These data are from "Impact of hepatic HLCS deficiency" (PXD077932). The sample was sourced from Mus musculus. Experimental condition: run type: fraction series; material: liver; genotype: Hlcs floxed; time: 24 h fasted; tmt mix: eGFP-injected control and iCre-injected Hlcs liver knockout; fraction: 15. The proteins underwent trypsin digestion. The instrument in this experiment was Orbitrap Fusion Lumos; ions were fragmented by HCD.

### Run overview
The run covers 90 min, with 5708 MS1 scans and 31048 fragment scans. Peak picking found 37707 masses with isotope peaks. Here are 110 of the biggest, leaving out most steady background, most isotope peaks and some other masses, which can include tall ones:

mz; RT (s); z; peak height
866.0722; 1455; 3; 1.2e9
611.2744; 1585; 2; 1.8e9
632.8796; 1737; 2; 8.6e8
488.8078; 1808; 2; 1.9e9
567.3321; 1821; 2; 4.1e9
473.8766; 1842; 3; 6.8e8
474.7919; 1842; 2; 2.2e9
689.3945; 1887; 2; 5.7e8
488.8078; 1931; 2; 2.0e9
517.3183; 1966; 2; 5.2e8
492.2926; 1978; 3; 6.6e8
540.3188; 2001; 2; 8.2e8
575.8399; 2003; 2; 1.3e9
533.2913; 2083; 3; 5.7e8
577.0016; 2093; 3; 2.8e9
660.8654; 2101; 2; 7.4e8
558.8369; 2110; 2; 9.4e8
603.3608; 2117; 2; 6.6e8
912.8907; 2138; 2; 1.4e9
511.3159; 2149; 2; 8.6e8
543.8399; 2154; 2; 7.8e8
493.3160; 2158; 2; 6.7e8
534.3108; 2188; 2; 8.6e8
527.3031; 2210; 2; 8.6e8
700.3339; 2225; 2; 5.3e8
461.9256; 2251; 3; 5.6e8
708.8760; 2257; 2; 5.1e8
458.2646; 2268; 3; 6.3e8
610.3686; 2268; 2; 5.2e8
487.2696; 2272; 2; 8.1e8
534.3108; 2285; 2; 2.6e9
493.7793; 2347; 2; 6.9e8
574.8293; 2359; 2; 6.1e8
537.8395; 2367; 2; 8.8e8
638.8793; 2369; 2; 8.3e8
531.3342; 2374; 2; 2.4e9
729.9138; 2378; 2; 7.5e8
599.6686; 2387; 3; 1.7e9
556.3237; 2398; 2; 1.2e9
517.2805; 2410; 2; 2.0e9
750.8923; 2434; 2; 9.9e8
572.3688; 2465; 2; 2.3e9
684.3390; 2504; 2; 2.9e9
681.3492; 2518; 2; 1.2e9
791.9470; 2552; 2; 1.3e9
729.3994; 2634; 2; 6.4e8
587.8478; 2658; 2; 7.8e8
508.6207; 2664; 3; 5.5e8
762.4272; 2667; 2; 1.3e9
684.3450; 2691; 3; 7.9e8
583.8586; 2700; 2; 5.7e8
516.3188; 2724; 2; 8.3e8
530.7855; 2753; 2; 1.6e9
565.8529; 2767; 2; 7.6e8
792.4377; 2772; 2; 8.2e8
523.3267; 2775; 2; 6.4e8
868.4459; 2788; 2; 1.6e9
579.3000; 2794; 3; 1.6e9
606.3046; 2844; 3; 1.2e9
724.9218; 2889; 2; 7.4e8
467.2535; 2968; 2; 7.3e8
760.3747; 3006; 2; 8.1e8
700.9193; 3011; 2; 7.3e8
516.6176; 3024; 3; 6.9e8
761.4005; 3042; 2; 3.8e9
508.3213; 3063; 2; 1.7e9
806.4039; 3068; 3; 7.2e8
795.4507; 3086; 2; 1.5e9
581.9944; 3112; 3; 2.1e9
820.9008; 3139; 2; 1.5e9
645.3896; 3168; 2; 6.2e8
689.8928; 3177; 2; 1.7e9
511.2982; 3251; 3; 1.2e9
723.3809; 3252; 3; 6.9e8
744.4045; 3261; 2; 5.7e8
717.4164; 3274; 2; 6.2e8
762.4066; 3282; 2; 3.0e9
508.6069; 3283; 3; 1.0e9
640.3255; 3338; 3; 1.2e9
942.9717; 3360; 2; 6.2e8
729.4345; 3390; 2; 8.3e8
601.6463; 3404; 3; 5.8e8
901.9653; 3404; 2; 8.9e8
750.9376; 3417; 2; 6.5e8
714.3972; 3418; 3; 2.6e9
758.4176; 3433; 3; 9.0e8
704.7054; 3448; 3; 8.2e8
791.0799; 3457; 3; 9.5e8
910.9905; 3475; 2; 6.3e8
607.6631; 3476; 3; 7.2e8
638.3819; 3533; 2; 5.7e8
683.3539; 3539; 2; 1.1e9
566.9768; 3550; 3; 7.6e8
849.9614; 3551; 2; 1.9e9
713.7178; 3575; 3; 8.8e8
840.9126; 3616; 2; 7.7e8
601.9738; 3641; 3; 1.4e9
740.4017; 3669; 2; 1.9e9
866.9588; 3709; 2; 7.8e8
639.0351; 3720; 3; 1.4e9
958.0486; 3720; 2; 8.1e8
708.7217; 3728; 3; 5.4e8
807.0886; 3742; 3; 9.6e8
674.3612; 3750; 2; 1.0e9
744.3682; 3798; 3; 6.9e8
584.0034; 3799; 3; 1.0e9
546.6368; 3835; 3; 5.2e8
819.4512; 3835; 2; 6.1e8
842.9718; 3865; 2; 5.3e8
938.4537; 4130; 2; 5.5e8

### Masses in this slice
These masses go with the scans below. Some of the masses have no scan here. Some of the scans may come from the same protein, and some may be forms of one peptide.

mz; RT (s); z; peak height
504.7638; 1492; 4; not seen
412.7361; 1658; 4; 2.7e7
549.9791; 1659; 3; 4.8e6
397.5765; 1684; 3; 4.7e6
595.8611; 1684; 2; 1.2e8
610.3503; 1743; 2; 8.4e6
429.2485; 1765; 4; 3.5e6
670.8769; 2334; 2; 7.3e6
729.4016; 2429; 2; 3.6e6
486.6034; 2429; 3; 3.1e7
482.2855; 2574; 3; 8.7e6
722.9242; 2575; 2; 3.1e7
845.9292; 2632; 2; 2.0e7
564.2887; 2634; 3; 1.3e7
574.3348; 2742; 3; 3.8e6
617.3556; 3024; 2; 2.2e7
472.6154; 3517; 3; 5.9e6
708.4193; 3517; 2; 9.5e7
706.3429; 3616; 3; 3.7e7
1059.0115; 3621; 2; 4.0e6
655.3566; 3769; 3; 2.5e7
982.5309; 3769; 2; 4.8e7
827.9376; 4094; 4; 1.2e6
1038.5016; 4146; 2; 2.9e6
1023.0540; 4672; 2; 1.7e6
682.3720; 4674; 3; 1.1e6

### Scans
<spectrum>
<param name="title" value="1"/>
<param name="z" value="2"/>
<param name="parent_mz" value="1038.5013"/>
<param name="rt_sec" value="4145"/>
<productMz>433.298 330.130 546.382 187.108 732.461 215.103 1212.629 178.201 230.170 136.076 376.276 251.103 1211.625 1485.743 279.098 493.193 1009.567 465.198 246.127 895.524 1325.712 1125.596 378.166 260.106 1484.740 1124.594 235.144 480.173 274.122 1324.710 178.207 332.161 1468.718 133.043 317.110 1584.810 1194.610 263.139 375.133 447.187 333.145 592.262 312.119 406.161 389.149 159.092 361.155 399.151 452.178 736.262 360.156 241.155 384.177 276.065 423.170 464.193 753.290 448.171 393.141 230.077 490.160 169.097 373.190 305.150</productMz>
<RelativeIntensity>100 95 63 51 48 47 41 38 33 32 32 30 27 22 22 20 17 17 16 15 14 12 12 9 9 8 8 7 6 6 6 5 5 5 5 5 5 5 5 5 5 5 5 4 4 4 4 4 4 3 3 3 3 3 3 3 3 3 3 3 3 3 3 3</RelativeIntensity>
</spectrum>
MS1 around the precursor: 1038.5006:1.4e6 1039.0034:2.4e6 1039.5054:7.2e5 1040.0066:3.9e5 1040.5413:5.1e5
Marked peaks: y2+ 433.298, b3+ 330.130, y3+ 546.382, a2+ 187.108, y4+ 732.461, b2+ 215.103, whole tag 230.170, immonium Y 136.076, y1+ 376.276, int. DY-CO 251.103, y8+ 1211.625, int. DY 279.098, b4+ 493.193, y6+ 1009.567, a4+ 465.198, int. C[+57.0215]I-CO 246.127, y5+ 895.524, int. VDY 378.166, int. VC[+57.0215] 260.106, y10+ 1484.740, y7+ 1124.594, int. YV-CO 235.144, int. SDNY 480.173, int. C[+57.0215]I 274.122, y9+ 1324.710, immonium C(cam) 133.043, int. SDN 317.110, y8-NH3+ 1194.610, int. YV 263.139, b5+ 592.262, b3-H2O+ 312.119, immonium W 159.092, int. C[+57.0215]IS 361.155, int. YVC[+57.0215] 423.170, int. NYW 464.193, int. DNY 393.141, int. DN 230.077, int. VC[+57.0215]I 373.190
Top hit: DVDYVC[+57.0215]ISDNYWLGK[+229.1629] (99%)
From: Cytosolic non-specific dipeptidase (Cndp2, Q9D1A2)

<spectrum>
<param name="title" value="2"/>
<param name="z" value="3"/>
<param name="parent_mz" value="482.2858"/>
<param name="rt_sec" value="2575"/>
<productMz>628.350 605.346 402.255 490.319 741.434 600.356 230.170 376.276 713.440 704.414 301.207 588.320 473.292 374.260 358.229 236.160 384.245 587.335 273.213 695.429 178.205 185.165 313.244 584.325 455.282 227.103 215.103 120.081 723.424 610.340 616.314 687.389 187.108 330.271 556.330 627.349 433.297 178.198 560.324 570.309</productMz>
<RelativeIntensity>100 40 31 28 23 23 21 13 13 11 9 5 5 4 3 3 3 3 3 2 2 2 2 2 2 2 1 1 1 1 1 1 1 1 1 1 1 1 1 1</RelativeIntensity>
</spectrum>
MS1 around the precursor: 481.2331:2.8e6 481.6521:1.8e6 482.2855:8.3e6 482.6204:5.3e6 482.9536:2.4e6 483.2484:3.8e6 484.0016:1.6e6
Marked peaks: b4+ 628.350, y3+ 605.346, b2+ 402.255, y2+ 490.319, b5+ 741.434, a4+ 600.356, whole tag 230.170, y1+ 376.276, a5+ 713.440, y4+ 704.414, b1+ 301.207, y3-NH3+ 588.320, y2-NH3+ 473.292, a2+ 374.260, b2-H2O+ 384.245, y3-H2O+ 587.335, a1+ 273.213, int. PE 227.103, int. VD 215.103, b5-H2O+ 723.424, b4-H2O+ 610.340, y4-NH3+ 687.389, int. VD-CO 187.108
Top hit: [+229.1629]-ATPEIVDNK[+229.1629] (99%)
From: Filamin-B (Flnb, Q80X90)

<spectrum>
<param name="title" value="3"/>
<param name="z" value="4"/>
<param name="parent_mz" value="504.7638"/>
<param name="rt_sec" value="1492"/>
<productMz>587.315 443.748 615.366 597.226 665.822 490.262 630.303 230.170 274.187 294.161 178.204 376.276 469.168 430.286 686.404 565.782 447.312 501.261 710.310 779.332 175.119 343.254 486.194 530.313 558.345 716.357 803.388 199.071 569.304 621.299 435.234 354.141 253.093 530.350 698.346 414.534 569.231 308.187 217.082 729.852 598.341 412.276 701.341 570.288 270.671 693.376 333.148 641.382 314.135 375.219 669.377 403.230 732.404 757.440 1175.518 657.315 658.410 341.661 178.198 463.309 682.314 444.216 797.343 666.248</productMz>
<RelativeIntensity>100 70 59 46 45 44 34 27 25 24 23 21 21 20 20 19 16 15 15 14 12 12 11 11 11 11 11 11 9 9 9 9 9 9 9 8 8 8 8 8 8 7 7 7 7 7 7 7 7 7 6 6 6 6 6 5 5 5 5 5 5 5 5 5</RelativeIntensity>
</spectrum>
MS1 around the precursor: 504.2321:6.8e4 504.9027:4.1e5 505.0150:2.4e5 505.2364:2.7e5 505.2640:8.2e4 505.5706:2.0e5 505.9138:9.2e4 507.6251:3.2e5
Marked peaks: y5++ 443.748, b4+ 615.366, y9++ 665.822, y8++ 630.303, whole tag 230.170, y1+ 376.276, b2+ 430.286, b5+ 686.404, y7++ 565.782, y6++ 501.261, b1+ 343.254, b3+ 558.345, y8-H2O++ 621.299, y5-NH3++ 435.234, int. DH 253.093, a3+ 530.350, y11++ 729.852, b4-NH3+ 598.341, b2-H2O+ 412.276, y10++ 701.341, y4++ 375.219, b5-NH3+ 669.377, y4-NH3+ 732.404, b6+ 757.440, y9-NH3++ 657.315, a5+ 658.410, y9+++ 444.216
Top hit: [+229.1629]-LSQGAAEEDHGC[+57.0215]RK[+229.1629] (99%)
From: C-type mannose receptor 2 (Mrc2, Q64449)

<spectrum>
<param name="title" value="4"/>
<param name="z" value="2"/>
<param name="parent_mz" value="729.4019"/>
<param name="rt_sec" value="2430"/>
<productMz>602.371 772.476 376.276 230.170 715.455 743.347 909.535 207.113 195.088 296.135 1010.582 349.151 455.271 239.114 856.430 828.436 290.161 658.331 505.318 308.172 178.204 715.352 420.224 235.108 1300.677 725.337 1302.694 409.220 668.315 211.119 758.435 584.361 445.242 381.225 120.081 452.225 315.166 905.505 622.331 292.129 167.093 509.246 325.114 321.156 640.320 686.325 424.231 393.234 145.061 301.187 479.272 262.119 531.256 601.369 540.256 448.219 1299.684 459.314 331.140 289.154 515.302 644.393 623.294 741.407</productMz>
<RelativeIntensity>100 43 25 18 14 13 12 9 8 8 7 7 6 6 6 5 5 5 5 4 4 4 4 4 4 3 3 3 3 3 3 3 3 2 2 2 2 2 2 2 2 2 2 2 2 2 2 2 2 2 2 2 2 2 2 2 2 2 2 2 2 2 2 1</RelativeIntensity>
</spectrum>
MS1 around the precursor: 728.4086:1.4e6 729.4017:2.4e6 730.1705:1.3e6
Marked peaks: y3+ 602.371, y5+ 772.476, y1+ 376.276, whole tag 230.170, y4+ 715.455, b8+ 743.347, y6+ 909.535, a2+ 207.113, int. HG 195.088, int. THG 296.135, y7+ 1010.582, b4+ 349.151, y6++ 455.271, int. TH 239.114, b9+ 856.430, a9+ 828.436, a7+ 658.331, y2+ 505.318, int. HGL 308.172, a8+ 715.352, a5+ 420.224, b2+ 235.108, b8-H2O+ 725.337, int. THGL 409.220, b7-H2O+ 668.315, int. TH-CO 211.119, y3-H2O+ 584.361, immonium F 120.081, int. GGVT 315.166, b3+ 292.129, int. HG-CO 167.093, a4+ 321.156, b7+ 686.325, int. FGG 262.119, b6-H2O+ 531.256, b5+ 448.219, b4-H2O+ 331.140
Top hit: SFGGVTHGLPEK[+229.1629] (99%)
From: Very long-chain specific acyl-CoA dehydrogenase, mitochondrial (Acadvl, P50544)

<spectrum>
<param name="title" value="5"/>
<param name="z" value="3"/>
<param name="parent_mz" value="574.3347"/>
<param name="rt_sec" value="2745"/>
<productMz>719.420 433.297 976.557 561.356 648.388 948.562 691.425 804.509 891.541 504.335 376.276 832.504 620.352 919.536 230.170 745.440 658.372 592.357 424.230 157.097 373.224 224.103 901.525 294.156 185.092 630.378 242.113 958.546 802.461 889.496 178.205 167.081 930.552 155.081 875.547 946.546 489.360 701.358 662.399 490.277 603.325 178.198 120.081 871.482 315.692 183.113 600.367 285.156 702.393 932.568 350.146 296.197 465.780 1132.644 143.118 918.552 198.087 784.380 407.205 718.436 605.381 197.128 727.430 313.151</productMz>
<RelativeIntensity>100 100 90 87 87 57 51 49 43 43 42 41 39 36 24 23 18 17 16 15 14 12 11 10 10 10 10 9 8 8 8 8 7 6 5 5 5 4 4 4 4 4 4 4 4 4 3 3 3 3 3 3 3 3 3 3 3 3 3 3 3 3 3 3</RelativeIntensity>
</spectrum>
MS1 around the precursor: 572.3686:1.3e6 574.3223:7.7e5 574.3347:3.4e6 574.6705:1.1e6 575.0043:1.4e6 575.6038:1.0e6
Marked peaks: b7+ 719.420, y2+ 433.297, b10+ 976.557, y4+ 561.356, y5+ 648.388, a10+ 948.562, a7+ 691.425, a8+ 804.509, a9+ 891.541, y3+ 504.335, y1+ 376.276, b8+ 832.504, b6+ 620.352, b9+ 919.536, whole tag 230.170, y6+ 745.440, a6+ 592.357, b4+ 424.230, int. PS-CO 157.097, y6++ 373.224, int. SGP-H2O 224.103, b9-H2O+ 901.525, int. PS 185.092, y5-H2O+ 630.378, int. SGP 242.113, b10-H2O+ 958.546, y7+ 802.461, y8+ 889.496, int. PS-H2O 167.081, int. GP 155.081, b6-NH3+ 603.325, y8-H2O+ 871.482, y5-H2O++ 315.692, b7-NH3+ 702.393, int. PVV 296.197, b4-NH3+ 407.205, y13-H2O++ 718.436, int. PV 197.128, int. PSGA 313.151
Top hit: [+42.0106]-AGPRPVVLSGPSGAGK[+229.1629] (99%)
From: Guanylate kinase (Guk1, Q64520)

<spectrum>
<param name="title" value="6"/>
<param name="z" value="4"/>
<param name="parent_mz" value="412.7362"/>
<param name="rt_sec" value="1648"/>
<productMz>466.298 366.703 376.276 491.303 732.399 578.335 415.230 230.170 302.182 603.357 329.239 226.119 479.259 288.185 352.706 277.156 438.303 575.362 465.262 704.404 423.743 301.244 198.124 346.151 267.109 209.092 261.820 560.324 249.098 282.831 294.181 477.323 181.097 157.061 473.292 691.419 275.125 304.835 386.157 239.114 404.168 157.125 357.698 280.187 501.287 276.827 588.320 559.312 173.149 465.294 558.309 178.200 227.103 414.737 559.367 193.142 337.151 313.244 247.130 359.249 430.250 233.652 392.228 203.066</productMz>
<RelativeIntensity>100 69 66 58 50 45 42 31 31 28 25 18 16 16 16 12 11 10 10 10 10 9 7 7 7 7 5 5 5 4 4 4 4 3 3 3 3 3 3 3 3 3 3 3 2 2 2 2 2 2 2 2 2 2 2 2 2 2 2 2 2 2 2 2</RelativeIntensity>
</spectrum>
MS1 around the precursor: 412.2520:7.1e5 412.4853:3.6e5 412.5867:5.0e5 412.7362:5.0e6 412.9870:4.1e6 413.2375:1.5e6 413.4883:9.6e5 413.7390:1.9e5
Marked peaks: b2+ 466.298, b4++ 366.703, y1+ 376.276, y2+ 491.303, b4+ 732.399, y3+ 578.335, b5++ 415.230, whole tag 230.170, b3++ 302.182, b3+ 603.357, b1+ 329.239, int. PQ 226.119, b6++ 479.259, b5+++ 277.156, a2+ 438.303, a3+ 575.362, a4+ 704.404, a1+ 301.244, int. PQ-CO 198.124, int. HE 267.109, int. EP-H2O 209.092, y3-H2O+ 560.324, int. HE-H2O 249.098, y2-H2O+ 473.292, y4+ 691.419, int. HH 275.125, int. HHE-H2O 386.157, int. HE-CO 239.114, int. HHE 404.168, b4-H2O++ 357.698, int. EP 227.103, int. HH-CO 247.130, y1-NH3+ 359.249, b2++ 233.652, int. SD 203.066
Top hit: [+229.1629]-VHHEPQLSDK[+229.1629] (99%)
From: Calumenin (Calu, O35887)

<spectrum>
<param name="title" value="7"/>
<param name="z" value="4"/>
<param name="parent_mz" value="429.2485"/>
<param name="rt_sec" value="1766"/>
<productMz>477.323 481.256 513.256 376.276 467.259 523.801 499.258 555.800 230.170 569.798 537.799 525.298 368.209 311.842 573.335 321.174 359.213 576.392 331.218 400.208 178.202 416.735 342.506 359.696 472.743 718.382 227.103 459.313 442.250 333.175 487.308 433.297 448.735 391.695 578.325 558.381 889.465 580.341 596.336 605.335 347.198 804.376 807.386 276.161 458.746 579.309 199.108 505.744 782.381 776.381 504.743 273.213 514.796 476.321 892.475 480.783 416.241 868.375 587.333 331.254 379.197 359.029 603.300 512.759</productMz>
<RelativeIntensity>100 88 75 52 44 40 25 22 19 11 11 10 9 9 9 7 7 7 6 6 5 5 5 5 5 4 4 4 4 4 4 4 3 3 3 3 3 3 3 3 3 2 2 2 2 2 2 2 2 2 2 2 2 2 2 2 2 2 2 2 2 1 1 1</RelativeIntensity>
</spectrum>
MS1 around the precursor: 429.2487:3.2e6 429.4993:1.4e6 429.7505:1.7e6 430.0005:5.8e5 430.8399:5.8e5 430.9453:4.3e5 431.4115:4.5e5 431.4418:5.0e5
Marked peaks: y2+ 477.323, b6++ 513.256, y1+ 376.276, whole tag 230.170, b7++ 569.798, b1+ 359.213, y3+ 576.392, a1+ 331.218, b4++ 400.208, b6+++ 342.506, int. PE 227.103, y2-H2O+ 459.313, b2-CH4SO+ 442.250, b5++ 448.735, b4-NH3++ 391.695, y3-H2O+ 558.381, b3-CH4SO+ 579.309, int. PE-CO 199.108, b4-NH3+ 782.381, b6-NH3++ 504.743
Top hit: [+229.1629]-EM[+15.9949]HRPELVTK[+229.1629] (99%)
From: N-alpha-acetyltransferase 25, NatB auxiliary subunit (Naa25, Q8BWZ3)

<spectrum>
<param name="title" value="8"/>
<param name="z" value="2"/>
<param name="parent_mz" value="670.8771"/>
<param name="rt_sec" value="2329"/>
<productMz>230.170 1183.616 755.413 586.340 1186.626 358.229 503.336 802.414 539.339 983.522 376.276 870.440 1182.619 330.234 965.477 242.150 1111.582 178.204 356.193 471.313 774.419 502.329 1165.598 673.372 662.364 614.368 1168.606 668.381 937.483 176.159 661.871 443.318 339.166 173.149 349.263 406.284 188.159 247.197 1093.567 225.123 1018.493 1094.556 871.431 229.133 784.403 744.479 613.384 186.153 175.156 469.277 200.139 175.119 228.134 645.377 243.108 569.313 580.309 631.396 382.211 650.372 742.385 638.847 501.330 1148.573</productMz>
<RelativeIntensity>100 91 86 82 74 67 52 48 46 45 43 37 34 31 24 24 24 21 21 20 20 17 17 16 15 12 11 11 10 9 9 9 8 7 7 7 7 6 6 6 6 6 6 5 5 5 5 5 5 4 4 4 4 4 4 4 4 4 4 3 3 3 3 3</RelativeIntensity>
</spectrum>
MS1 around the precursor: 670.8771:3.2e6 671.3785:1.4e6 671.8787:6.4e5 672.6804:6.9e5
Marked peaks: whole tag 230.170, y4+ 755.413, b3+ 586.340, b1+ 358.229, b5+ 802.414, y2+ 539.339, y6+ 983.522, y1+ 376.276, y5+ 870.440, a1+ 330.234, b6+ 965.477, b2+ 471.313, a5+ 774.419, b4+ 673.372, precursor-NH3++ 662.364, y3+ 668.381, a6+ 937.483, precursor-H2O++ 661.871, a2+ 443.318, b5-H2O+ 784.403, a4+ 645.377, b3-NH3+ 569.313, y3-H2O+ 650.372
Top hit: [+229.1629]-QLDSEYK[+229.1629] (99%)
From: Transmembrane protein 19 (Tmem19, Q91W52)

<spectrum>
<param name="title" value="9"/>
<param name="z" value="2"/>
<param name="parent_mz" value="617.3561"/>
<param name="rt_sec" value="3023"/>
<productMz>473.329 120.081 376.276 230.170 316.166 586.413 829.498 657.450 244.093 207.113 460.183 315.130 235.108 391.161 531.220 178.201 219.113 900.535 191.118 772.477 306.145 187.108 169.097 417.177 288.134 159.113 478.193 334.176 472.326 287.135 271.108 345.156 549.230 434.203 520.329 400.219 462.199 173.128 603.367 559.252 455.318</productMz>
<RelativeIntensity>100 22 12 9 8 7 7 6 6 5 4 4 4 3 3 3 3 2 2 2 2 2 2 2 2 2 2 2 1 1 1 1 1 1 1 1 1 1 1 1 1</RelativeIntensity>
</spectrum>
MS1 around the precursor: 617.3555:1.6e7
Marked peaks: y2+ 473.329, immonium F 120.081, y1+ 376.276, whole tag 230.170, b3-H2O+ 316.166, y3+ 586.413, y6+ 829.498, y4+ 657.450, int. AGD 244.093, int. SF-CO 207.113, int. AGDA 315.130, int. SF 235.108, int. FAGD 391.161, int. FA 219.113, y7+ 900.535, int. FA-CO 191.118, y5+ 772.477, int. SFA 306.145, b2+ 187.108, b2-H2O+ 169.097, int. SFA-H2O 288.134, a2+ 159.113, b3+ 334.176, b6-H2O+ 559.252, y2-H2O+ 455.318
Top hit: VSFAGDAIPK[+229.1629] (99%)
From: Filamin-B (Flnb, Q80X90)

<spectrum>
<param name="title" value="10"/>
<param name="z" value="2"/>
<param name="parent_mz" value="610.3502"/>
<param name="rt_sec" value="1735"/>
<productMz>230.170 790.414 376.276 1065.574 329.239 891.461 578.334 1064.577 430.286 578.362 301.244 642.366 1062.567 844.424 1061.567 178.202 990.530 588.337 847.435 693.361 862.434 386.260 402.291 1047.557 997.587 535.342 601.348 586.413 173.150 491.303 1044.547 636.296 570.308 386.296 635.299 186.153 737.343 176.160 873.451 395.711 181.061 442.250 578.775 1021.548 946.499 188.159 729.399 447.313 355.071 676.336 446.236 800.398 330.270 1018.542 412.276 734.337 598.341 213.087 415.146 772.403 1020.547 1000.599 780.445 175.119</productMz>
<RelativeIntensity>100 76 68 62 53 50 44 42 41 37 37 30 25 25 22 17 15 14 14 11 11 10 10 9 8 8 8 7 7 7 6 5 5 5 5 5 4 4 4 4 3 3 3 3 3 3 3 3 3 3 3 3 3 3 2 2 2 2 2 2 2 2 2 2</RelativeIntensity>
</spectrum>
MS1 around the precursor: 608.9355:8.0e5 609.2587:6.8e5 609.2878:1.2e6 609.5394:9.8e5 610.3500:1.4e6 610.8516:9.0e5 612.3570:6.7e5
Marked peaks: whole tag 230.170, y5+ 790.414, y1+ 376.276, b1+ 329.239, y6+ 891.461, y3+ 578.334, b2+ 430.286, a1+ 301.244, b4+ 642.366, b6+ 844.424, y4+ 693.361, a2+ 402.291, precursor-H2O++ 601.348, y2+ 491.303, y6-H2O+ 873.451, y5++ 395.711, b5+ 729.399, y4-NH3+ 676.336, y6++ 446.236, b2-H2O+ 412.276, int. PD 213.087, int. PDSD 415.146, y5-H2O+ 772.403
Top hit: [+229.1629]-VTPDSDK[+229.1629] (99%)
From: Filamin-B (Flnb, Q80X90)

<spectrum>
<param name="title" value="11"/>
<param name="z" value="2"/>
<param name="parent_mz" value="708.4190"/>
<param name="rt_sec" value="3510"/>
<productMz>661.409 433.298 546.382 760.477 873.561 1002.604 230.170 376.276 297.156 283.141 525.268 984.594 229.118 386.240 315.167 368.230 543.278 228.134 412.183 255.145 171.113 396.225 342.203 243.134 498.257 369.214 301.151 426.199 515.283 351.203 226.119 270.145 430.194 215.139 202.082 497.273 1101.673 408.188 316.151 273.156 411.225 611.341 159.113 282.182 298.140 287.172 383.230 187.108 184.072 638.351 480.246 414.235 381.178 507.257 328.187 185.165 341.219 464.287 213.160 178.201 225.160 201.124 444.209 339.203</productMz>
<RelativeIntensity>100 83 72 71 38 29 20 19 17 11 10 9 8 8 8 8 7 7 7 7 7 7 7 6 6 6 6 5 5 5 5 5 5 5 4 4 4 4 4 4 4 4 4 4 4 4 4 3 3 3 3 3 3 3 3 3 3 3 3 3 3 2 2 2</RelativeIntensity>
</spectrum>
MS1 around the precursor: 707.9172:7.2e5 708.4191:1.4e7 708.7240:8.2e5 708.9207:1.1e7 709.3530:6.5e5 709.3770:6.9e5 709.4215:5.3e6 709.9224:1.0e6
Marked peaks: y4+ 661.409, y2+ 433.298, y3+ 546.382, y5+ 760.477, y6+ 873.561, y7+ 1002.604, whole tag 230.170, y1+ 376.276, b4-H2O+ 297.156, b6-H2O+ 525.268, y7-H2O+ 984.594, int. VE 229.118, a5+ 386.240, b4+ 315.167, b6+ 543.278, b3+ 228.134, b2+ 171.113, b5-H2O+ 396.225, int. VEL 342.203, int. EL 243.134, int. GGSV 301.151, a6+ 515.283, int. EL-CO 215.139, int. GGS 202.082, y8+ 1101.673, int. SVE 316.151, int. SV-CO 159.113, int. SVE-H2O 298.140, a4+ 287.172, int. SV 187.108, int. GGS-H2O 184.072, b7-H2O+ 638.351, b5+ 414.235, int. LVD 328.187, int. LV-CO 185.165, int. LV 213.160, int. VE-CO 201.124
Top hit: LGGSVELVDIGK[+229.1629] (99%)
From: Cytosolic non-specific dipeptidase (Cndp2, Q9D1A2)

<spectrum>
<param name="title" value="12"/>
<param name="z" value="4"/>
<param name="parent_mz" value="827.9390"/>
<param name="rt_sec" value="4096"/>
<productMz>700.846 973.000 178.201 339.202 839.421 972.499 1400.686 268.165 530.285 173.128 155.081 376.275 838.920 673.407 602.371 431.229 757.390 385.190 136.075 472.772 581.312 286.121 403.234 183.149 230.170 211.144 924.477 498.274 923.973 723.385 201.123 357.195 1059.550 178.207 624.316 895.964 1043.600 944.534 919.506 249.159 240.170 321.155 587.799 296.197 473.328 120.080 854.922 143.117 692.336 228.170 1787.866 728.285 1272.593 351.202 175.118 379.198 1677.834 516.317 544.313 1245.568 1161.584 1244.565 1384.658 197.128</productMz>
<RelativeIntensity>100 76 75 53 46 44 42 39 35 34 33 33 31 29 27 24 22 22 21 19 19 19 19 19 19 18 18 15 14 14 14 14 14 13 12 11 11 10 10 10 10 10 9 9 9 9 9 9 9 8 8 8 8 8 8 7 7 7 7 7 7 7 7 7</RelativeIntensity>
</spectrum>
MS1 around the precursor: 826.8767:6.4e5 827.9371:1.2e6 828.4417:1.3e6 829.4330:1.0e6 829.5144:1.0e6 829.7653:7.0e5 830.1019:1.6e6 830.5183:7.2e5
Marked peaks: y10++ 700.846, y15++ isotope 973.000, int. PLQ 339.202, y12++ isotope 839.421, y15++ 972.499, y10+ 1400.686, int. PGI 268.165, y7++ 530.285, a2+ 173.128, y1+ 376.275, y12++ 838.920, y4+ 673.407, y3+ 602.371, int. PGIY 431.229, y11++ 757.390, int. PGMV 385.190, immonium Y 136.075, y6++ 472.772, int. PGM 286.121, whole tag 230.170, y14++ isotope 924.477, int. PGMVI 498.274, y14++ 923.973, b2+ 201.123, int. PLQPGM 624.316, y6+ 944.534, y8++ 587.799, y10-NH3++ 692.336, int. PEDDRD 728.285, int. PGIYI 544.313
Top hit: SLPLQPGMVITVEPGIYIPEDDRDAPEK[+229.1629] (90%)
From: Xaa-Pro aminopeptidase 3 (Xpnpep3, B7ZMP1)

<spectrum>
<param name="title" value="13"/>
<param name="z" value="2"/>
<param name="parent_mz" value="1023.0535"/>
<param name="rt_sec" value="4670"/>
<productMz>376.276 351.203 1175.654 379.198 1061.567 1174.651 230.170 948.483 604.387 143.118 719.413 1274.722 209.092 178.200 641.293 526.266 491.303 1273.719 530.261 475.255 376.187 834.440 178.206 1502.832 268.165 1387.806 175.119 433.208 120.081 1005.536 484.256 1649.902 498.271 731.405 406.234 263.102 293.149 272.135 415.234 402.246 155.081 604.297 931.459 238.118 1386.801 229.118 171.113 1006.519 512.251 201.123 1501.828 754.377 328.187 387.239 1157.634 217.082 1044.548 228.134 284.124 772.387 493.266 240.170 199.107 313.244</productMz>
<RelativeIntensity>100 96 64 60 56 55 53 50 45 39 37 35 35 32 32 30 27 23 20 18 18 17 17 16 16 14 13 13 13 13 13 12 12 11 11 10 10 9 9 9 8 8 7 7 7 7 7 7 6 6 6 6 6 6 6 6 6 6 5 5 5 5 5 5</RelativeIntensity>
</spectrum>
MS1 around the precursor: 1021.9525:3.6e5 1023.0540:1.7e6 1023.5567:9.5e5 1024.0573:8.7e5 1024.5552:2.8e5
Marked peaks: y1+ 376.276, y8+ isotope 1175.654, b4-H2O+ 379.198, y7+ 1061.567, y8+ 1174.651, whole tag 230.170, y6+ 948.483, y3+ 604.387, int. GL-CO 143.118, y4+ 719.413, y9+ isotope 1274.722, b2-H2O+ 209.092, b6-H2O+ 641.293, b5-H2O+ 526.266, y2+ 491.303, y9+ 1273.719, int. PGLFD 530.261, int. FDLV 475.255, int. LFD 376.187, y5+ 834.440, int. PGL 268.165, int. GLFD 433.208, immonium F 120.081, int. FD 263.102, int. PGLF 415.234, int. PG 155.081, y6-NH3+ 931.459, y10+ 1386.801, int. DL 229.118, int. GL 171.113, int. DL-CO 201.123, y11+ 1501.828, b7-H2O+ 754.377, int. DLV 328.187, y8-NH3+ 1157.634, y7-NH3+ 1044.548, int. IN 228.134, b3+ 284.124, b7+ 772.387, a2+ 199.107
Top hit: EPGLFDLVIINDDLDK[+229.1629] (99%)
From: Guanylate kinase (Guk1, Q64520)

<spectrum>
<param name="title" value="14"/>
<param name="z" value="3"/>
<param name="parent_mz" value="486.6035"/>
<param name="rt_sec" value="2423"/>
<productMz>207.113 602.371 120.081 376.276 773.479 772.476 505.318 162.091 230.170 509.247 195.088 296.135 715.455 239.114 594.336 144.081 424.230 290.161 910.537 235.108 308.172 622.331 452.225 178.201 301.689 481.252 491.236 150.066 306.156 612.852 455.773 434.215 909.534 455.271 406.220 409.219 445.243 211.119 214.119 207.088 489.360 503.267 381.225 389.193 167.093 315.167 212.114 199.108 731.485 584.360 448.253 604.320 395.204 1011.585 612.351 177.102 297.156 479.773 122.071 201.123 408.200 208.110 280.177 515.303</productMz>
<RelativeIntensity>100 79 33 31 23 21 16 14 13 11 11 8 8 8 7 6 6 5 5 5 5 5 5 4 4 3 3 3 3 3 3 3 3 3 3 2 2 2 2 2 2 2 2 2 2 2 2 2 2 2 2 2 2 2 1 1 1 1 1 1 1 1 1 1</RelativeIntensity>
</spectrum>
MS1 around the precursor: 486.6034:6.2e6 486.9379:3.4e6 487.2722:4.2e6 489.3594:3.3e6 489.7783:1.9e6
Same neutral mass as scan 4, at another charge and at about the same time. Recurring here: scan 4's b2+, y1+, y2+, y3+, y4+, y5+, y6+ and y6++.
Marked peaks: a2+ 207.113, y3+ 602.371, immonium F 120.081, y1+ 376.276, y5+ 772.476, y2+ 505.318, whole tag 230.170, int. HG 195.088, int. THG 296.135, y4+ 715.455, int. TH 239.114, b2+ 235.108, int. HGL 308.172, y3++ 301.689, y6++ isotope 455.773, y6+ 909.534, y6++ 455.271, int. THGL 409.219, int. TH-CO 211.119, int. GGV 214.119, int. HG-CO 167.093, int. GGVT 315.167, y3-H2O+ 584.360, int. GVTH 395.204, y10++ 612.351, int. VT 201.123
Top hit: SFGGVTHGLPEK[+229.1629] (99%)
From: Very long-chain specific acyl-CoA dehydrogenase, mitochondrial (Acadvl, P50544)

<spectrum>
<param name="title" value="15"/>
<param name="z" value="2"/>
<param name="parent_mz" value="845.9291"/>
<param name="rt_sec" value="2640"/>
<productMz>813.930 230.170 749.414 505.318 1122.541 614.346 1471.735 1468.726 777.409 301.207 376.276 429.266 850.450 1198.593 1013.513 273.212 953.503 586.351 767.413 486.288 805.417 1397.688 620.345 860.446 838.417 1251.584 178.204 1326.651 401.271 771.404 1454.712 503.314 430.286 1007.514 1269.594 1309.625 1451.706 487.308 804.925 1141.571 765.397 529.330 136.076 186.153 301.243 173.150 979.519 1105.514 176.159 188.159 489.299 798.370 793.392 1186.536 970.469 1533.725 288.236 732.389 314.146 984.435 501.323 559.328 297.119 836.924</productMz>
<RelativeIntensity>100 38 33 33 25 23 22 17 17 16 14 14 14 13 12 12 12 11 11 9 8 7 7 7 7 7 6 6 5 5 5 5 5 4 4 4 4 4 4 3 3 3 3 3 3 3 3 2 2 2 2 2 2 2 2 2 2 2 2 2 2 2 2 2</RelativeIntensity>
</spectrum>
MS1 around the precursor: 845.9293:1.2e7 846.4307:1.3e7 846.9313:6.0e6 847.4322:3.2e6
Marked peaks: precursor-CH4SO++ 813.930, whole tag 230.170, a5+ 749.414, y2+ 505.318, b8-CH4SO+ 1122.541, b4+ 614.346, b5+ 777.409, b1+ 301.207, y1+ 376.276, b2+ 429.266, y5-CH4SO+ 850.450, y8-CH4SO+ 1198.593, y6-CH4SO+ 1013.513, a1+ 273.212, a4+ 586.351, y4+ 767.413, b3+ 486.288, y3+ 620.345, b6-CH4SO+ 860.446, b9-CH4SO+ 1251.584, y9-CH4SO+ 1326.651, a2+ 401.271, b7-CH4SO+ 1007.514, y2-H2O+ 487.308, y7-CH4SO+ 1141.571, immonium Y 136.076, b8+ 1186.536, int. QGQ 314.146, precursor-H2O++ 836.924
Top hit: [+229.1629]-AQGQYM[+15.9949]FDEK[+229.1629] (99%)
From: Ethanolamine-phosphate phospho-lyase (Etnppl, Q8BWU8)

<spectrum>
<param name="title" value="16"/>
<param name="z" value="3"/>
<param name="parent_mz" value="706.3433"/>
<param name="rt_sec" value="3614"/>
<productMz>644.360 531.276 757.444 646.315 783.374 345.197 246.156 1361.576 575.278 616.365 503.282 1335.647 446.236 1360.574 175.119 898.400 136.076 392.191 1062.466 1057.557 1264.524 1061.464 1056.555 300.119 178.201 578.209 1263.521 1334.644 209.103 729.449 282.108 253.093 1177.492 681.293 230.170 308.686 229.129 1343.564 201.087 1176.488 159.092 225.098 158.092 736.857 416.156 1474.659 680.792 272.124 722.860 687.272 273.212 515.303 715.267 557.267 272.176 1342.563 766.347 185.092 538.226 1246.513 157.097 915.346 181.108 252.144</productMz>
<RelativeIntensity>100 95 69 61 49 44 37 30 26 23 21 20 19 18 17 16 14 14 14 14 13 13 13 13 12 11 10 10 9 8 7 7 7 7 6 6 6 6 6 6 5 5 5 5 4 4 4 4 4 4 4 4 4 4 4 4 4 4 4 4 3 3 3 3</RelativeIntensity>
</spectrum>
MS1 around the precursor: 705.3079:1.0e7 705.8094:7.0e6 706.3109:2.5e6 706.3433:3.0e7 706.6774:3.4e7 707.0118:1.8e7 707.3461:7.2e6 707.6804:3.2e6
Marked peaks: b3+ 644.360, b2+ 531.276, b4+ 757.444, y6+ 646.315, y7+ 783.374, b1+ 345.197, y2+ 246.156, y12+ isotope 1361.576, y5+ 575.278, a3+ 616.365, a2+ 503.282, y4+ 446.236, y12+ 1360.574, y1+ 175.119, y8+ 898.400, immonium Y 136.076, y7++ 392.191, y9+ isotope 1062.466, b7+ isotope 1057.557, y11+ isotope 1264.524, y9+ 1061.464, b7+ 1056.555, int. PSD 300.119, int. PSDYD 578.209, y11+ 1263.521, b9+ 1334.644, int. HA 209.103, a4+ 729.449, int. PSD-H2O 282.108, int. DH 253.093, y10+ isotope 1177.492, y12++ isotope 681.293, whole tag 230.170, y2-NH3+ 229.129, y12-H2O+ isotope 1343.564, int. AE 201.087, y10+ 1176.488, immonium W 159.092, int. DH-CO 225.098, y1-NH3+ 158.092, int. YDH 416.156, y12++ 680.792, int. AEA 272.124, int. PSDYDH 715.267, y5-H2O+ 557.267, y12-H2O+ 1342.563, y7-NH3+ 766.347, int. PS 185.092, int. PS-CO 157.097, int. HA-CO 181.108
Top hit: [+229.1629]-DWILPSDYDHAEAEAR (99%)
From: Calumenin (Calu, O35887)

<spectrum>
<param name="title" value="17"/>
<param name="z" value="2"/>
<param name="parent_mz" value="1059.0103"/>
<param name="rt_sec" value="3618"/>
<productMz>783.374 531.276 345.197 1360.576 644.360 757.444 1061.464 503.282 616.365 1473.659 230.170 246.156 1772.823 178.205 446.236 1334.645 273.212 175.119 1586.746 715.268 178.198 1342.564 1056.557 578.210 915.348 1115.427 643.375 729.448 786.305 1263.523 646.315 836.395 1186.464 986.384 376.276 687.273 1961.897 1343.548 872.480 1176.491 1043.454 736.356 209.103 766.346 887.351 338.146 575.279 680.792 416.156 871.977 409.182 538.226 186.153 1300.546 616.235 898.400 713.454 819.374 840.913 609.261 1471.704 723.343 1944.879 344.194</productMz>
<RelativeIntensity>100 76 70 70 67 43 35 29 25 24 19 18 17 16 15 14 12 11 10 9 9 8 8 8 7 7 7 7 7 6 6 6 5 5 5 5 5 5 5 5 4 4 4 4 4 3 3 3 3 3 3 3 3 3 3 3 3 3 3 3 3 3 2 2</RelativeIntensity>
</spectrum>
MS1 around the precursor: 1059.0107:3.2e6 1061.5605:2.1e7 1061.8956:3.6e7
Same neutral mass as scan 16, at another charge and at about the same time. Recurring here: that scan's y6+, y7+, y8+, y9+, y10+, y11+, y12+ and y12++.
Marked peaks: y7+ 783.374, b2+ 531.276, b1+ 345.197, y12+ 1360.576, b3+ 644.360, b4+ 757.444, y9+ 1061.464, a2+ 503.282, a3+ 616.365, y13+ 1473.659, whole tag 230.170, y2+ 246.156, y15+ 1772.823, y4+ 446.236, b9+ 1334.645, y1+ 175.119, y14+ 1586.746, int. PSDYDH 715.268, y12-H2O+ 1342.564, b7+ 1056.557, int. PSDYD 578.210, a4+ 729.448, y11+ 1263.523, y6+ 646.315, b12++ 836.395, y12-NH3+ 1343.548, y10+ 1176.491, y9-H2O+ 1043.454, b10++ 736.356, int. HA 209.103, y7-NH3+ 766.346, int. HAE 338.146, y5+ 575.279, y12++ 680.792, int. YDH 416.156, int. HAEA 409.182, y8+ 898.400, b10+ 1471.704
Top hit: [+229.1629]-DWILPSDYDHAEAEAR (99%)
From: Calumenin (Calu, O35887)

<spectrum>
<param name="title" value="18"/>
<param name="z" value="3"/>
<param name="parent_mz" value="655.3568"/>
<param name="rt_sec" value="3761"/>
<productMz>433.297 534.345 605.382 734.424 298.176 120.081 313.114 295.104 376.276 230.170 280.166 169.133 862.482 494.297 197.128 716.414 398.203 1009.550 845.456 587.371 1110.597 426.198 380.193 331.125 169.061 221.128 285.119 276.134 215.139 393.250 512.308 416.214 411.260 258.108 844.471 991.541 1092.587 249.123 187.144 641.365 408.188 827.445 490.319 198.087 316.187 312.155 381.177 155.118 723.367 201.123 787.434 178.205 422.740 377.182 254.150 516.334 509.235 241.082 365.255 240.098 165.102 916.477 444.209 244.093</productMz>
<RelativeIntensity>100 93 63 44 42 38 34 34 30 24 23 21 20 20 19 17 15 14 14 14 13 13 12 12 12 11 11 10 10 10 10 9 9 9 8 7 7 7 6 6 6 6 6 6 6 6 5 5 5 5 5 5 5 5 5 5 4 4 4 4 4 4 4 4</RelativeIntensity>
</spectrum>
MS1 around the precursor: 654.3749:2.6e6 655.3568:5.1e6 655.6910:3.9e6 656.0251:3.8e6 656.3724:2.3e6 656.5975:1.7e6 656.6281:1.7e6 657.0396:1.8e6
Marked peaks: y2+ 433.297, y3+ 534.345, y4+ 605.382, y5+ 734.424, int. SIP 298.176, immonium F 120.081, b4-H2O+ 313.114, y1+ 376.276, whole tag 230.170, int. SIP-H2O 280.166, int. PV-CO 169.133, y6+ 862.482, int. PV 197.128, y5-H2O+ 716.414, y7+ 1009.550, y6-NH3+ 845.456, y4-H2O+ 587.371, y8+ 1110.597, b5-H2O+ 426.198, b4+ 331.125, b2-H2O+ 169.061, int. TF-CO 221.128, int. FQ 276.134, int. TL 215.139, int. PVTLT 512.308, a5+ 416.214, int. IPVT 411.260, int. QE 258.108, y6-H2O+ 844.471, y7-H2O+ 991.541, y8-H2O+ 1092.587, int. TF 249.123, int. TL-CO 187.144, int. TLT 316.187, b8-H2O+ 723.367, int. SI 201.123, y6-H2O++ 422.740, int. TFQ 377.182, y3-H2O+ 516.334, int. QE-H2O 240.098, b5+ 444.209, b3+ 244.093
Top hit: EGGSIPVTLTFQEATGK[+229.1629] (99%)
From: Cytosolic non-specific dipeptidase (Cndp2, Q9D1A2)

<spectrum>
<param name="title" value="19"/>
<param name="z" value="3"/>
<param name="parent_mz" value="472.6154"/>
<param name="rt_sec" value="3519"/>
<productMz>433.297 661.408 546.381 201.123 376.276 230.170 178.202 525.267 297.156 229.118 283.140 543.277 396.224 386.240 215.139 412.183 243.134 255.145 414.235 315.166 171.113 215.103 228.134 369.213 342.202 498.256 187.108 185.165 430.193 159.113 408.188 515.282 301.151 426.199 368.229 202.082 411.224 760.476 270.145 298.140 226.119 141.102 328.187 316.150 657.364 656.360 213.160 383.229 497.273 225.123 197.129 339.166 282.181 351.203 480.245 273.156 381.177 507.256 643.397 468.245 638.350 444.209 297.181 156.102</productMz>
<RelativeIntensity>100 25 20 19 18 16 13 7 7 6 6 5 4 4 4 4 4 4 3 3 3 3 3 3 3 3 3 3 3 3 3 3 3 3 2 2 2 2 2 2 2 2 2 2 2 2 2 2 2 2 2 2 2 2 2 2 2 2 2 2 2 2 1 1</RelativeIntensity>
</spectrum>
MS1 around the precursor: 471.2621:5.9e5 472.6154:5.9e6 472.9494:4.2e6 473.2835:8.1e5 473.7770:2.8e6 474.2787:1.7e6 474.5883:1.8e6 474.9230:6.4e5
Same neutral mass as scan 11, in a different charge state and at about the same time. Shared peaks include that scan's b4+, b5+, b6+, y1+, y2+, y3+, y4+ and y5+.
Marked peaks: y2+ 433.297, y4+ 661.408, y3+ 546.381, int. VE-CO 201.123, y1+ 376.276, whole tag 230.170, b6-H2O+ 525.267, b4-H2O+ 297.156, int. VE 229.118, b6+ 543.277, b5-H2O+ 396.224, a5+ 386.240, int. EL-CO 215.139, int. EL 243.134, b5+ 414.235, b4+ 315.166, b2+ 171.113, int. VD 215.103, b3+ 228.134, int. VEL 342.202, int. SV 187.108, int. LV-CO 185.165, int. SV-CO 159.113, a6+ 515.282, int. GGSV 301.151, int. GGS 202.082, y5+ 760.476, int. SVE-H2O 298.140, int. LVD 328.187, int. SVE 316.150, b7+ 656.360, int. LV 213.160, int. EL-H2O 225.123, y4-H2O+ 643.397, b7-H2O+ 638.350
Top hit: LGGSVELVDIGK[+229.1629] (99%)
From: Cytosolic non-specific dipeptidase (Cndp2, Q9D1A2)

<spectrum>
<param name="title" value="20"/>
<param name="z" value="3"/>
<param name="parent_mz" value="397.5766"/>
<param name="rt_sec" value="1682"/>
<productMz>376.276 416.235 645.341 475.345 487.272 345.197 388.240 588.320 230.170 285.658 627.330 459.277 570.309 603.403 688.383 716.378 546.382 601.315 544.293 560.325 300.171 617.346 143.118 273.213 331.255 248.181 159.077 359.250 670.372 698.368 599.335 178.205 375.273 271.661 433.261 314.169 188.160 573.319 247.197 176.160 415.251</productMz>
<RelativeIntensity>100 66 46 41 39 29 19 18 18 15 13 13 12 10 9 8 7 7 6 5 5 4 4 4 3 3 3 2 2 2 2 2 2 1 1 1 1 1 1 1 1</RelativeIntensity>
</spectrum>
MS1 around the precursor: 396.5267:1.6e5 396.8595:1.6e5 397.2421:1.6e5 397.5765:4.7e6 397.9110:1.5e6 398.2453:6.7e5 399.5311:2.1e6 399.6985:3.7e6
Marked peaks: y1+ 376.276, b2+ 416.235, b5+ 645.341, y2+ 475.345, b3+ 487.272, b1+ 345.197, b4+ 588.320, whole tag 230.170, b5-H2O+ 627.330, a3+ 459.277, b4-H2O+ 570.309, y4+ 603.403, a6+ 688.383, b6+ 716.378, y3+ 546.382, a4+ 560.325, a5+ 617.346, int. TG 159.077, y1-NH3+ 359.250, b6-H2O+ 698.368, y7-NH3++ 415.251
Top hit: [+229.1629]-DAATGAVK[+229.1629] (99%)
From: Very long-chain specific acyl-CoA dehydrogenase, mitochondrial (Acadvl, P50544)

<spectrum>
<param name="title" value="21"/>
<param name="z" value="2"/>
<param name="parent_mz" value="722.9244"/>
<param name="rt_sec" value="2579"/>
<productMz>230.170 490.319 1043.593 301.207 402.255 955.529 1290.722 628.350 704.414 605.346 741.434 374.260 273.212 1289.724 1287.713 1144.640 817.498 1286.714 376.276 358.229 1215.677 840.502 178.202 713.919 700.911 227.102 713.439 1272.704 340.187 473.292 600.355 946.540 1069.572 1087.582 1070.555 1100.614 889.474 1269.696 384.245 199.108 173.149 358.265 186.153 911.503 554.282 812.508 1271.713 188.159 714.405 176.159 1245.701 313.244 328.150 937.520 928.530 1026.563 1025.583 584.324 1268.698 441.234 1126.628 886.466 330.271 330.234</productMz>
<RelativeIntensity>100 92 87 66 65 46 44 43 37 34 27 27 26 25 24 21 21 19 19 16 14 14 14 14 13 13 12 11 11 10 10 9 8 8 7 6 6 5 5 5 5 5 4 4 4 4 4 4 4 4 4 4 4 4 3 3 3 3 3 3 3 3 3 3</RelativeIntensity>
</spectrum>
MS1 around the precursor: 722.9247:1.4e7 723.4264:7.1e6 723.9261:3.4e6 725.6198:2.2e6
The same neutral mass as scan 2, at another charge and at about the same time. The peaks in common include scan 2's b1+, b2+, b4+, b5+, y1+, y2+, y3+ and y4+.
Marked peaks: whole tag 230.170, y2+ 490.319, y7+ 1043.593, b1+ 301.207, b2+ 402.255, b7+ 955.529, b4+ 628.350, y4+ 704.414, y3+ 605.346, b5+ 741.434, a2+ 374.260, a1+ 273.212, y8+ 1144.640, y5+ 817.498, y1+ 376.276, b6+ 840.502, precursor-H2O++ 713.919, int. PE 227.102, a5+ 713.439, int. PEI 340.187, y2-NH3+ 473.292, a4+ 600.355, y6+ 946.540, b8+ 1069.572, b2-H2O+ 384.245, int. TP 199.108, y1-H2O+ 358.265, int. PEIVD 554.282, a6+ 812.508, precursor-NH3++ 714.405, int. TPE 328.150, b7-H2O+ 937.520, y6-H2O+ 928.530, y7-NH3+ 1026.563, y7-H2O+ 1025.583, int. TPEI 441.234, y8-H2O+ 1126.628
Top hit: [+229.1629]-ATPEIVDNK[+229.1629] (99%)
From: Filamin-B (Flnb, Q80X90)

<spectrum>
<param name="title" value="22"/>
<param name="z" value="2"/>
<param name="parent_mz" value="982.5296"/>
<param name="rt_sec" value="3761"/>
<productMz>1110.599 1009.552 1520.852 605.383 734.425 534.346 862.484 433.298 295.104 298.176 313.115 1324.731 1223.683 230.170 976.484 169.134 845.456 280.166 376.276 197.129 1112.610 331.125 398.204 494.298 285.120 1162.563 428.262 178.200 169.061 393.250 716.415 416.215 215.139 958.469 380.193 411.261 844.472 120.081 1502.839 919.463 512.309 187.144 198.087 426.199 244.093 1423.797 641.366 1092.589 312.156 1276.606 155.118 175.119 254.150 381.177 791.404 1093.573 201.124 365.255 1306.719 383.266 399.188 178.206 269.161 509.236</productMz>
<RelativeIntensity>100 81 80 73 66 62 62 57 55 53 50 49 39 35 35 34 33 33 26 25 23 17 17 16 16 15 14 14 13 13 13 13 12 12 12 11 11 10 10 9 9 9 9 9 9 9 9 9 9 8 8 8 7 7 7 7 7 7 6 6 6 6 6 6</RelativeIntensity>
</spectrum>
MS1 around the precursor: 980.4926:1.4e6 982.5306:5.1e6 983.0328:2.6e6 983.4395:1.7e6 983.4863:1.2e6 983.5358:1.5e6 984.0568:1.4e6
The same neutral mass as scan 18, in a different charge state and at about the same time. Recurring here: that scan's y1+, y2+, y3+, y4+, y5+, y6+, y7+ and y8+.
Marked peaks: y8+ 1110.599, y7+ 1009.552, y12+ 1520.852, y4+ 605.383, y5+ 734.425, y3+ 534.346, y6+ 862.484, y2+ 433.298, int. SIP 298.176, b4-H2O+ 313.115, y10+ 1324.731, y9+ 1223.683, whole tag 230.170, int. PV-CO 169.134, y6-NH3+ 845.456, int. SIP-H2O 280.166, y1+ 376.276, int. PV 197.129, b4+ 331.125, b2-H2O+ 169.061, y5-H2O+ 716.415, int. TL 215.139, int. IPVT 411.261, y6-H2O+ 844.472, immonium F 120.081, y12-H2O+ 1502.839, int. PVTLT 512.309, int. TL-CO 187.144, b5-H2O+ 426.199, b3+ 244.093, y11+ 1423.797, y8-H2O+ 1092.589, y8-NH3+ 1093.573, int. SI 201.124, y10-H2O+ 1306.719
Top hit: EGGSIPVTLTFQEATGK[+229.1629] (99%)
From: Cytosolic non-specific dipeptidase (Cndp2, Q9D1A2)

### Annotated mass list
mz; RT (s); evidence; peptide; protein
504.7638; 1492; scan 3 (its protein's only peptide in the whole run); [+229.1629]-LSQGAAEEDHGC[+57.0215]RK[+229.1629]; Mrc2 (rests on one peptide)
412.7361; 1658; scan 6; [+229.1629]-VHHEPQLSDK[+229.1629]; Calu
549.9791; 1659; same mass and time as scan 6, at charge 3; [+229.1629]-VHHEPQLSDK[+229.1629]; Calu
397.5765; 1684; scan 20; [+229.1629]-DAATGAVK[+229.1629]; Acadvl
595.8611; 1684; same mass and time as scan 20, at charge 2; [+229.1629]-DAATGAVK[+229.1629]; Acadvl
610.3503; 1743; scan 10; [+229.1629]-VTPDSDK[+229.1629]; Flnb
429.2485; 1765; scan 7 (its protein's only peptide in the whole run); [+229.1629]-EM[+15.9949]HRPELVTK[+229.1629]; Naa25 (rests on one peptide)
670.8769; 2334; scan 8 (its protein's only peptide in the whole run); [+229.1629]-QLDSEYK[+229.1629]; Tmem19 (rests on one peptide)
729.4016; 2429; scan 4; SFGGVTHGLPEK[+229.1629]; Acadvl
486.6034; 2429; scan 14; SFGGVTHGLPEK[+229.1629]; Acadvl
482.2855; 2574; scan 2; [+229.1629]-ATPEIVDNK[+229.1629]; Flnb
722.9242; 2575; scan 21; [+229.1629]-ATPEIVDNK[+229.1629]; Flnb
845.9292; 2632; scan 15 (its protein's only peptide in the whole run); [+229.1629]-AQGQYM[+15.9949]FDEK[+229.1629]; Etnppl (rests on one peptide)
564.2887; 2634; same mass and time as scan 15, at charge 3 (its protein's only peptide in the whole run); [+229.1629]-AQGQYM[+15.9949]FDEK[+229.1629]; Etnppl (rests on one peptide)
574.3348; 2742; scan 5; [+42.0106]-AGPRPVVLSGPSGAGK[+229.1629]; Guk1
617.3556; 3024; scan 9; VSFAGDAIPK[+229.1629]; Flnb
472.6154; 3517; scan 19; LGGSVELVDIGK[+229.1629]; Cndp2
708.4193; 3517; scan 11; LGGSVELVDIGK[+229.1629]; Cndp2
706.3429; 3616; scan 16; [+229.1629]-DWILPSDYDHAEAEAR; Calu
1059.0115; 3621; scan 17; [+229.1629]-DWILPSDYDHAEAEAR; Calu
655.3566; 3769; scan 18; EGGSIPVTLTFQEATGK[+229.1629]; Cndp2
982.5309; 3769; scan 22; EGGSIPVTLTFQEATGK[+229.1629]; Cndp2
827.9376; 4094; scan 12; SLPLQPGMVITVEPGIYIPEDDRDAPEK[+229.1629]; Xpnpep3
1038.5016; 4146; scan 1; DVDYVC[+57.0215]ISDNYWLGK[+229.1629]; Cndp2
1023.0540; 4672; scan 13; EPGLFDLVIINDDLDK[+229.1629]; Guk1
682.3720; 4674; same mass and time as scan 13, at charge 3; EPGLFDLVIINDDLDK[+229.1629]; Guk1

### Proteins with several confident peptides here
- Scans 1, 11, 18, 19 and 22: 3 peptides of Cytosolic non-specific dipeptidase (Cndp2, Q9D1A2). These scans cover residues 55-66, 187-201 and 414-430 of its 475 residues.
- Scans 2, 9, 10 and 21: 3 peptides of Filamin-B (Flnb, Q80X90). These scans cover residues 305-311, 430-439 and 1772-1780 of its 2602 residues.
- Scans 4, 14 and 20: 2 peptides of Very long-chain specific acyl-CoA dehydrogenase, mitochondrial (Acadvl, P50544). These scans cover residues 270-277 and 288-299 of its 656 residues.
- Scans 5 and 13: 2 peptides of Guanylate kinase (Guk1, Q64520). These scans cover residues 2-17 and 161-176 of its 198 residues.
- Scans 6, 16 and 17: 2 peptides of Calumenin (Calu, O35887). These scans cover residues 28-37 and 256-271 of its 315 residues.